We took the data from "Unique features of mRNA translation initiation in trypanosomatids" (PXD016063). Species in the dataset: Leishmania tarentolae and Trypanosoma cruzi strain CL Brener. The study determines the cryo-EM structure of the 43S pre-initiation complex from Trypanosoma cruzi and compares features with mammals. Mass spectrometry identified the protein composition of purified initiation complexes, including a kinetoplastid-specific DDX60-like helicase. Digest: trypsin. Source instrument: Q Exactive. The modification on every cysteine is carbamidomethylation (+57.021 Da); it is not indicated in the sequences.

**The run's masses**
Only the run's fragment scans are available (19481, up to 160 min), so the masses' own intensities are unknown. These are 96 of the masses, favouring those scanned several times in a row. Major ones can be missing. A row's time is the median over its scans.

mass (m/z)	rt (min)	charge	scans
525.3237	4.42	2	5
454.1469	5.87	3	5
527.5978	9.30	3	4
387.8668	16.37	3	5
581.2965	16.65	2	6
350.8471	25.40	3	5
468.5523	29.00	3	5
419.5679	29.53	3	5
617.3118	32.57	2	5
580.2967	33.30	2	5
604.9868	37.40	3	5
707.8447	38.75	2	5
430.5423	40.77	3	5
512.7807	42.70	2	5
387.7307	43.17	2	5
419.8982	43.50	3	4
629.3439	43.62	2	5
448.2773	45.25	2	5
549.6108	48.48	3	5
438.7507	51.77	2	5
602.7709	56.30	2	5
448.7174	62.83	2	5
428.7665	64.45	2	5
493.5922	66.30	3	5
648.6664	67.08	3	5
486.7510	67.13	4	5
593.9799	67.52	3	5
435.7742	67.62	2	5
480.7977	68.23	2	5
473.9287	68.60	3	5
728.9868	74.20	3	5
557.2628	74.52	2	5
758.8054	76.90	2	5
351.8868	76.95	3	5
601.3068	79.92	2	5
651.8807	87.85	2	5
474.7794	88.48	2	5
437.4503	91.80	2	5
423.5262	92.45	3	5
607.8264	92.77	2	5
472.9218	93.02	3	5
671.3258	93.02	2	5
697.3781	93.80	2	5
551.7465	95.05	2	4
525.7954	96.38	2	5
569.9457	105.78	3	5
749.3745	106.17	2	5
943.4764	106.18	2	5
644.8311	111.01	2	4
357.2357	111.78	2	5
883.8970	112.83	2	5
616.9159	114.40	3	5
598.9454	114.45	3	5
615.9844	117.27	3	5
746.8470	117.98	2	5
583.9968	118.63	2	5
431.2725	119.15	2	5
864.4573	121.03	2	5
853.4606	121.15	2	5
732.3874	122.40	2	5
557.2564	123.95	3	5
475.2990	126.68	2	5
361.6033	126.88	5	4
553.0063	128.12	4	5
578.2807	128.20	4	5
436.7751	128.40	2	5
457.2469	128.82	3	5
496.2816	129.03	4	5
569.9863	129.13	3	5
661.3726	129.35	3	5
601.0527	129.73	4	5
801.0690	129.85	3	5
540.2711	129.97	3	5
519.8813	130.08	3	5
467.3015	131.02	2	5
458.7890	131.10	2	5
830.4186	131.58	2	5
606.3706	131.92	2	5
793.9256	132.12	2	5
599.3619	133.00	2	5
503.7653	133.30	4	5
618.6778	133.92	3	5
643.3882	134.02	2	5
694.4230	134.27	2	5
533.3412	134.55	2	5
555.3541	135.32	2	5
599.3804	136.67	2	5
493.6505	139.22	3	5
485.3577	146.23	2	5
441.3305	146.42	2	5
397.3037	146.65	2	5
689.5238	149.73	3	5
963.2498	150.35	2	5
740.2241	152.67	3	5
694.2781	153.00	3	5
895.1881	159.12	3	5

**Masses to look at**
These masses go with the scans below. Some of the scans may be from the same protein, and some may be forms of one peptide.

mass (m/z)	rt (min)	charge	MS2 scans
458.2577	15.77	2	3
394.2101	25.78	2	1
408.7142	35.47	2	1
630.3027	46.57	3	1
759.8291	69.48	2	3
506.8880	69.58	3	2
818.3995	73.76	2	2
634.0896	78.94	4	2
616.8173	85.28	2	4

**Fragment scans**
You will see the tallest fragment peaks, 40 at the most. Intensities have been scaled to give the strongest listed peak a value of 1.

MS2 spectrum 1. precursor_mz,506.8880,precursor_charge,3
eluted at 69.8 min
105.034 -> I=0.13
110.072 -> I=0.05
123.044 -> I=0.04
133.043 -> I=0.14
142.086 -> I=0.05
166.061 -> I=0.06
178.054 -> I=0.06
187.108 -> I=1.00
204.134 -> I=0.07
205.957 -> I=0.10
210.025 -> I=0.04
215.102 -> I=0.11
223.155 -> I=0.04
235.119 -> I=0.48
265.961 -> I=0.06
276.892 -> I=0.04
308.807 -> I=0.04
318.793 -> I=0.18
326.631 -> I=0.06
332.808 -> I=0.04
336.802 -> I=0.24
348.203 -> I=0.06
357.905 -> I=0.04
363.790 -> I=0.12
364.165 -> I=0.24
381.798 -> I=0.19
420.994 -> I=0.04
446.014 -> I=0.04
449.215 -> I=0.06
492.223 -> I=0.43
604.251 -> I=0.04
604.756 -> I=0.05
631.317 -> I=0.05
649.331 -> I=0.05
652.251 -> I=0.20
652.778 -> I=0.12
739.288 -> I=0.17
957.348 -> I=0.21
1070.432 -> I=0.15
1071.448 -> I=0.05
Candidate: DVPHISMSCGACGK (0.99)
Source protein: Eukaryotic translation initiation factor 5, putative (Tc00.1047053504119.10, Q4CSE1, Trypanosoma cruzi)
Fragment ions: a2+ (187.108), int PH (235.119), y5+ (492.223), y3+ (364.165), y6+ (652.251), y7+ (739.288), y10+ (1070.432), imm C(cam) (133.043), y12++ (652.778), b2+ (215.102), y2+ (204.134), b4+ (449.215), int PHI (348.203), y6++ (326.631), imm H (110.072), b6-H2O+ (631.317), b6+ (649.331), y11++ isotope (604.756), y11++ (604.251)

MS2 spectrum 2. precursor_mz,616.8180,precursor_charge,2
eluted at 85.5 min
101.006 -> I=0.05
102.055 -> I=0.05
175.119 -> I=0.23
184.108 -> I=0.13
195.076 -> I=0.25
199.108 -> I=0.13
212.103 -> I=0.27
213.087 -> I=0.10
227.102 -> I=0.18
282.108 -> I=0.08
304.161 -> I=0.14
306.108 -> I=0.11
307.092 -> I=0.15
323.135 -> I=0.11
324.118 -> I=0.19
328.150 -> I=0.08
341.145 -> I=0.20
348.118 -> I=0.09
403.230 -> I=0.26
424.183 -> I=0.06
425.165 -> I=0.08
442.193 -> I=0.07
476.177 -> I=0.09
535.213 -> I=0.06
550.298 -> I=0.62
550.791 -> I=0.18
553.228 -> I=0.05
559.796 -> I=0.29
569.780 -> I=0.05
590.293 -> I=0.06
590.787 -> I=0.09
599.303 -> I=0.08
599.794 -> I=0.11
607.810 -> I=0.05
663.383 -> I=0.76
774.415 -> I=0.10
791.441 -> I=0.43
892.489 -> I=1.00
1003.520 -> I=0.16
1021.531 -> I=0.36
Candidate: NPETQLFVER (0.99)
Source protein: Eukaryotic translation initiation factor 5, putative (Tc00.1047053504119.10, Q4CSE1, Trypanosoma cruzi)
Fragment ions: y7+ (892.489), y5+ (663.383), y4+ (550.298), y6+ (791.441), y8+ (1021.531), y9++ (559.796), b2+ (212.103), y3+ (403.230), b2-NH3+ (195.076), y1+ (175.119), b3+ (341.145), b3-NH3+ (324.118), y9-H2O++ (550.791), int PE (227.102), y8-H2O+ (1003.520), y2+ (304.161), int PE-CO (199.108), a2+ (184.108), b3-H2O+ (323.135), y6-NH3+ (774.415), b4-NH3+ (425.165), int PET (328.150), b4+ (442.193), b4-H2O+ (424.183), precursor-H2O++ (607.810), imm E (102.055), b5-NH3+ (553.228)

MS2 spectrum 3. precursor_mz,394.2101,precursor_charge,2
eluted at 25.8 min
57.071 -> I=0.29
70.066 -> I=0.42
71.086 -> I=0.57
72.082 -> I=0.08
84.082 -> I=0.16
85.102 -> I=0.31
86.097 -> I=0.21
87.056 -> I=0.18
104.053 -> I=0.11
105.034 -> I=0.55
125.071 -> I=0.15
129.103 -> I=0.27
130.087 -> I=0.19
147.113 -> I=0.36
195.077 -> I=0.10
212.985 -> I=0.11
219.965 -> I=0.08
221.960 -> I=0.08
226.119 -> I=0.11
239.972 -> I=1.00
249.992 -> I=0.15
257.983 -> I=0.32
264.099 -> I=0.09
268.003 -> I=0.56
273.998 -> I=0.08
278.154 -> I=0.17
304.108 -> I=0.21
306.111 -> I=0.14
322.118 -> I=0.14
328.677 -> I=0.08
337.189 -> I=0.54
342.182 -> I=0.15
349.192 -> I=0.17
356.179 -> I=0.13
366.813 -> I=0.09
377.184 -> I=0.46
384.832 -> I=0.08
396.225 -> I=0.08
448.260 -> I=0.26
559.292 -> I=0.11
Candidate: NPQVAMK (0.99)
Source protein: Eukaryotic translation initiation factor 5, putative (Tc00.1047053504119.10, Q4CSE1, Trypanosoma cruzi)
Fragment ions: y6++ (337.189), imm P (70.066), y1+ (147.113), y1-H2O+ (129.103), y4+ (448.260), y1-NH3+ (130.087), a1+ (87.056), y3+ (349.192), y2+ (278.154), imm K-NH3 (84.082), imm M (104.053), y5-NH3+ (559.292), b2-NH3+ (195.077), imm V (72.082), y6-NH3++ (328.677), int PQVA (396.225)

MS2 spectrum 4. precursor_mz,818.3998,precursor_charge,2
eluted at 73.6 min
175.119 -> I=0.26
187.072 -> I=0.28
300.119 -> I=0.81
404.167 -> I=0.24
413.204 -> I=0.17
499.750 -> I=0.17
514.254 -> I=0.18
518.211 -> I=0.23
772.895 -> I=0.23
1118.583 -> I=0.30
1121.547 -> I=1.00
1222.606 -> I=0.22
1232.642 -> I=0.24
Candidate: SCRNPETQLFVER (0.90)
Source protein: Eukaryotic translation initiation factor 5, putative (Tc00.1047053504119.10, Q4CSE1, Trypanosoma cruzi)
Fragment ions: y9+ (1118.583), y1+ (175.119), y10+ (1232.642), b3+ (404.167), b4+ (518.211)

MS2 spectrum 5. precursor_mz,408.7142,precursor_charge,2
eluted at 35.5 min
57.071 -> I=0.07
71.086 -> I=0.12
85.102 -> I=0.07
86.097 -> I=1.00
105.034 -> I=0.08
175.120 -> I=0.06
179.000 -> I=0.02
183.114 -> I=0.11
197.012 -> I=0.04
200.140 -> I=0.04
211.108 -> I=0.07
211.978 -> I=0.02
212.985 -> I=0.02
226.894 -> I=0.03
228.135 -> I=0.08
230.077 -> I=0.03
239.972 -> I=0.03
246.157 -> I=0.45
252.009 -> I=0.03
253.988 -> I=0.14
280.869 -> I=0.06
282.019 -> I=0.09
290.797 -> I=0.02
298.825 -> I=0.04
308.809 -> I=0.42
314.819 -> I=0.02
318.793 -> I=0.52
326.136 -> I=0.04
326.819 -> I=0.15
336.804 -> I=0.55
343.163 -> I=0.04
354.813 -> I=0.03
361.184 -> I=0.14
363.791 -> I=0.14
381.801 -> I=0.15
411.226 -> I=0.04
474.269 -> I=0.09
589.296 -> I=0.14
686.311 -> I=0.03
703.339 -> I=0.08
Candidate: LNDLDAR (0.99)
Source protein: Eukaryotic translation initiation factor 5, putative (Tc00.1047053504119.10, Q4CSE1, Trypanosoma cruzi)
Fragment ions: imm L/I (86.097), y2+ (246.157), y5+ (589.296), y3+ (361.184), y4+ (474.269), y6+ (703.339), b2+ (228.135), b2-NH3+ (211.108), y1+ (175.120), a2+ (200.140), b3-NH3+ (326.136), b3+ (343.163), y6-NH3+ (686.311), int ND (230.077)

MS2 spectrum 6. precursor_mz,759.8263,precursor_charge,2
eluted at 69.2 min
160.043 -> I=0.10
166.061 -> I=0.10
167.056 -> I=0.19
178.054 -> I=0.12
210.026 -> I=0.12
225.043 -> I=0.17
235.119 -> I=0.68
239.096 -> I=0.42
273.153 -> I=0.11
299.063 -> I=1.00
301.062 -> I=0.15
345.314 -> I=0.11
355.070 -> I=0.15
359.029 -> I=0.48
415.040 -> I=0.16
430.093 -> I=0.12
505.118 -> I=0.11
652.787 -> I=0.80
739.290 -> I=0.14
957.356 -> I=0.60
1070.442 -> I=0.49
Same neutral mass as scan 1, at another charge. Recurring here: that scan's y7+, y10+ and y12++.
Candidate: DVPHISMSCGACGK (0.90)
Source protein: Eukaryotic translation initiation factor 5, putative (Tc00.1047053504119.10, Q4CSE1, Trypanosoma cruzi)
Fragment ions: y12++ (652.787), y9+ (957.356), y10+ (1070.442), y7+ (739.290)

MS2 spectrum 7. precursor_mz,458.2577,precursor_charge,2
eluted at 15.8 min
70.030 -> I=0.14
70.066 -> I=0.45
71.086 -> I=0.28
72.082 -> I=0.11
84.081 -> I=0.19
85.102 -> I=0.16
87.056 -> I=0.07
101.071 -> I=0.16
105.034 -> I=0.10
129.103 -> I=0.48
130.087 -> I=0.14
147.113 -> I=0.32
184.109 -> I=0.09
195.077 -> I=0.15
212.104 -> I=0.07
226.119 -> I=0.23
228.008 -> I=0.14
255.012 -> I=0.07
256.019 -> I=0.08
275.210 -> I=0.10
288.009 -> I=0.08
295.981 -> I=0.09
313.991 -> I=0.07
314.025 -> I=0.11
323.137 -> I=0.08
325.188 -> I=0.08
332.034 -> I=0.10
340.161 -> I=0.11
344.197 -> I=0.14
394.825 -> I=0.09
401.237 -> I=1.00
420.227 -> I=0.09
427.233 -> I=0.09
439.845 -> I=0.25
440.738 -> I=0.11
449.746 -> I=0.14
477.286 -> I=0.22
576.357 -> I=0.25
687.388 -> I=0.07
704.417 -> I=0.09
Against scan 3, this peptide measures about 128.10 Da heavier. Shared peaks include that scan's y1+. Moved by the same mass, divided by the ion's charge: scan 3's y3+ to 477.286 (y4+ here), y4+ to 576.357 (y5+ here), y6++ to 401.237 (y7++ here).
Candidate: NPQVAMKK (0.99)
Source protein: Eukaryotic translation initiation factor 5, putative (Tc00.1047053504119.10, Q4CSE1, Trypanosoma cruzi)
Fragment ions: y7++ (401.237), y1-H2O+ (129.103), imm P (70.066), y1+ (147.113), y5+ (576.357), int PQ (226.119), y4+ (477.286), imm K-NH3 (84.081), imm Q (101.071), b2-NH3+ (195.077), y6-NH3++ (344.197), precursor-NH3++ (449.746), y1-NH3+ (130.087), b3+ (340.161), imm V (72.082), y2+ (275.210), a2+ (184.109), y6+ (704.417), b3-NH3+ (323.137), int PQV (325.188), a1+ (87.056), y6-NH3+ (687.388), b2+ (212.104)

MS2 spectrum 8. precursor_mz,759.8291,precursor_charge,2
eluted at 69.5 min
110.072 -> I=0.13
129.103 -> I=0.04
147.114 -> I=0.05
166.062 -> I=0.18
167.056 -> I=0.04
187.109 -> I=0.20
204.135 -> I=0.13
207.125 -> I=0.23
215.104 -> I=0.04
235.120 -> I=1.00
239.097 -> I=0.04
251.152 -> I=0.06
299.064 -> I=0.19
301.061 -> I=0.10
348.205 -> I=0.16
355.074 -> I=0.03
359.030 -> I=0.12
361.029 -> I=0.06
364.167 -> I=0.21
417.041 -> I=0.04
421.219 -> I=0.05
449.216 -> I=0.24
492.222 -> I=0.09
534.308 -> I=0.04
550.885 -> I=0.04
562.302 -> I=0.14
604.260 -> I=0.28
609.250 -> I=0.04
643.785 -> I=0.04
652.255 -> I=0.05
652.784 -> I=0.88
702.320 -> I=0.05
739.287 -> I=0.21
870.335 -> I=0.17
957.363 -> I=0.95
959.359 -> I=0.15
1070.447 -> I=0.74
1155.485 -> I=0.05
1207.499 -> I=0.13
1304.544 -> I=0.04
Same neutral mass as scan 1, in a different charge state and at about the same time. Recurring here: that scan's y2+, y3+, y5+, y6+, y7+, y10+, y11++ and y12++.
Candidate: DVPHISMSCGACGK (0.99)
Source protein: Eukaryotic translation initiation factor 5, putative (Tc00.1047053504119.10, Q4CSE1, Trypanosoma cruzi)
Fragment ions: int PH (235.120), y9+ (957.363), y12++ (652.784), y10+ (1070.447), y11++ (604.260), b4+ (449.216), int PH-CO (207.125), y3+ (364.167), y7+ (739.287), a2+ (187.109), y8+ (870.335), int PHI (348.205), b5+ (562.302), y11+ (1207.499), y2+ (204.135), imm H (110.072), y5+ (492.222), int HI (251.152), b11+ (1155.485), y1+ (147.114), a4+ (421.219), y6+ (652.255), y13++ (702.320), y1-H2O+ (129.103), y12-H2O++ (643.785), b2+ (215.104), y12+ (1304.544), a5+ (534.308)

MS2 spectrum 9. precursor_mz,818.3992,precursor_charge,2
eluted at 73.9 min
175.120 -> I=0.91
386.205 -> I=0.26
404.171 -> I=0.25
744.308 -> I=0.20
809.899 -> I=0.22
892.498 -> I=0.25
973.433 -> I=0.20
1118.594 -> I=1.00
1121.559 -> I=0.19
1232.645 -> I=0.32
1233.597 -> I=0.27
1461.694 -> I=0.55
The same precursor as scan 4 and at about the same time. The peaks in common include scan 4's b3+, y1+, y9+ and y10+.
Candidate: SCRNPETQLFVER (0.90)
Source protein: Eukaryotic translation initiation factor 5, putative (Tc00.1047053504119.10, Q4CSE1, Trypanosoma cruzi)
Fragment ions: y9+ (1118.594), y1+ (175.120), b12+ (1461.694), y10+ (1232.645), b10+ (1233.597), y3-NH3+ (386.205), y7+ (892.498), b3+ (404.171), precursor-NH3++ (809.899), b6+ (744.308), b8+ (973.433)

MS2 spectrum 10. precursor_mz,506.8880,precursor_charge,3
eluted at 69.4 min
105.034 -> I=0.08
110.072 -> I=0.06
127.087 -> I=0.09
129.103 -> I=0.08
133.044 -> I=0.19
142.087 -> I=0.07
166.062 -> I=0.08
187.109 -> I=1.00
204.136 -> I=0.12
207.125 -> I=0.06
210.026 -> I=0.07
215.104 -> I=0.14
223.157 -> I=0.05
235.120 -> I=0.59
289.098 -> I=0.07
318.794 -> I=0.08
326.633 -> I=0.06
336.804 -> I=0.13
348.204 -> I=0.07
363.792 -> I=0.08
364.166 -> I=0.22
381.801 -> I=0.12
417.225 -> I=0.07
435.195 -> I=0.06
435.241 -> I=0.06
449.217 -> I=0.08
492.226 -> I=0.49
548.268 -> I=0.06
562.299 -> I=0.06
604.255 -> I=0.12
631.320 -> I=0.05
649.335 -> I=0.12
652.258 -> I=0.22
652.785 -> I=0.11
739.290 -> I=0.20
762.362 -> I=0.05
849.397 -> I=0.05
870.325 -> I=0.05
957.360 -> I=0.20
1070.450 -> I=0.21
Same precursor as scan 1 and at about the same time. The peaks in common include scan 1's y3+, y5+, y6+, y6++, y7+, y10+, y11++ and y12++.
Candidate: DVPHISMSCGACGK (0.99)
Source protein: Eukaryotic translation initiation factor 5, putative (Tc00.1047053504119.10, Q4CSE1, Trypanosoma cruzi)
Fragment ions: a2+ (187.109), int PH (235.120), y5+ (492.226), y6+ (652.258), y3+ (364.166), y10+ (1070.450), y7+ (739.290), y9+ (957.360), imm C(cam) (133.044), b2+ (215.104), y2+ (204.136), y11++ (604.255), b6+ (649.335), y12++ (652.785), b4+ (449.217), y1-H2O+ (129.103), int PHI (348.204), int CGA (289.098), imm H (110.072), b5+ (562.299), int PH-CO (207.125), y6++ (326.633), y8+ (870.325), b6-H2O+ (631.320), b8-H2O+ (849.397), b7-H2O+ (762.362)

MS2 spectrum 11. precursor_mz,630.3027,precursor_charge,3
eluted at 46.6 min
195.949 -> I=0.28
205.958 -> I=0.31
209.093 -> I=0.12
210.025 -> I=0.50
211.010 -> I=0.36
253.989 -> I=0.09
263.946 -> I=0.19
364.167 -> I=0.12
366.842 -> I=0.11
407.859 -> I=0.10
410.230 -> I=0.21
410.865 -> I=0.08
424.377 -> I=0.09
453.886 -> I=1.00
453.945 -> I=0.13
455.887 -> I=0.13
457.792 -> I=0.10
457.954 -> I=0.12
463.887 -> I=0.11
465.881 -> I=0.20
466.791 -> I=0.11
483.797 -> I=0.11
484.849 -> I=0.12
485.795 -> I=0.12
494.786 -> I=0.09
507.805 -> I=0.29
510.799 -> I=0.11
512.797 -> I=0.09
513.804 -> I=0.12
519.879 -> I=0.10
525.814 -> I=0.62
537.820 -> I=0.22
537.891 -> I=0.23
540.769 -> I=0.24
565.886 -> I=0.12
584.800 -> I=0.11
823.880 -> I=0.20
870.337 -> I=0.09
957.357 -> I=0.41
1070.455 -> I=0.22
Against scan 8, the neutral mass is about 370.24 Da heavier. The peaks in common include scan 8's y3+, y8+, y9+ and y10+.
Candidate: NKKDVPHISMSCGACGK (0.90)
Source protein: Eukaryotic translation initiation factor 5, putative (Tc00.1047053504119.10, Q4CSE1, Trypanosoma cruzi)
Fragment ions: y9+ (957.357), y10+ (1070.455), b7++ (410.230), y15++ (823.880), y3+ (364.167), y8+ (870.337)

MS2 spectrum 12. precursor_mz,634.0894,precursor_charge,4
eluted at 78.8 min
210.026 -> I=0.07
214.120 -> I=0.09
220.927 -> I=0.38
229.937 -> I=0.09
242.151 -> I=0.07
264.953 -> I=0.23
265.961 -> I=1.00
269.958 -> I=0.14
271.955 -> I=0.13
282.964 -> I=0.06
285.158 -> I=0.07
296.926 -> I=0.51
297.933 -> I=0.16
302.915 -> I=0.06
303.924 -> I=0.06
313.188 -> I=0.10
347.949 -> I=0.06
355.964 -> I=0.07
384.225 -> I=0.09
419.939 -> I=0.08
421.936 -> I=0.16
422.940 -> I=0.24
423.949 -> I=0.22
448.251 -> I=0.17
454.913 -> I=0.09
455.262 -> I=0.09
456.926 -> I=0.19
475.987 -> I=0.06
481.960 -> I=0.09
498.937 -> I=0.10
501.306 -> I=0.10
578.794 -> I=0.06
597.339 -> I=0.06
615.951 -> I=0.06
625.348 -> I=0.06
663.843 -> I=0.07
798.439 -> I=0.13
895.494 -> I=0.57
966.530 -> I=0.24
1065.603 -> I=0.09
Candidate: SSQKNQQAAAAAVAAAVAPPAEPEKK (0.90)
Source protein: Eukaryotic translation initiation factor 5, putative (Tc00.1047053504119.10, Q4CSE1, Trypanosoma cruzi)
Fragment ions: y8+ (895.494), y9+ (966.530), y8++ (448.251), y7+ (798.439), int AAAV (313.188), y4+ (501.306), int AAA (214.120), y10+ (1065.603), y4-H2O++ (242.151), int AAAA (285.158), b14++ (663.843), b12++ (578.794)

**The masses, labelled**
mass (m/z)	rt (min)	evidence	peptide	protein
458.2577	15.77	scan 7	NPQVAMKK	Eukaryotic translation initiation factor 5, putative (Q4CSE1)
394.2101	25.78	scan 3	NPQVAMK	Eukaryotic translation initiation factor 5, putative (Q4CSE1)
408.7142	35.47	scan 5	LNDLDAR	Eukaryotic translation initiation factor 5, putative (Q4CSE1)
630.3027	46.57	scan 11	NKKDVPHISMSCGACGK	Eukaryotic translation initiation factor 5, putative (Q4CSE1)
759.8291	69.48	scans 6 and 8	DVPHISMSCGACGK	Eukaryotic translation initiation factor 5, putative (Q4CSE1)
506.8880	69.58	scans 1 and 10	DVPHISMSCGACGK	Eukaryotic translation initiation factor 5, putative (Q4CSE1)
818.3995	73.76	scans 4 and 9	SCRNPETQLFVER	Eukaryotic translation initiation factor 5, putative (Q4CSE1)
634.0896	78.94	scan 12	SSQKNQQAAAAAVAAAVAPPAEPEKK	Eukaryotic translation initiation factor 5, putative (Q4CSE1)
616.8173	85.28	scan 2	NPETQLFVER	Eukaryotic translation initiation factor 5, putative (Q4CSE1)

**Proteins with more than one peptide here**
- Scans 1, 2, 3, 4, 5, 6, 7, 8, 9, 10, 11 and 12: 8 peptides of Eukaryotic translation initiation factor 5, putative (Tc00.1047053504119.10, Q4CSE1, Trypanosoma cruzi). These scans cover residues 105-134, 138-144, 156-163 and 172-197 of its 379 residues.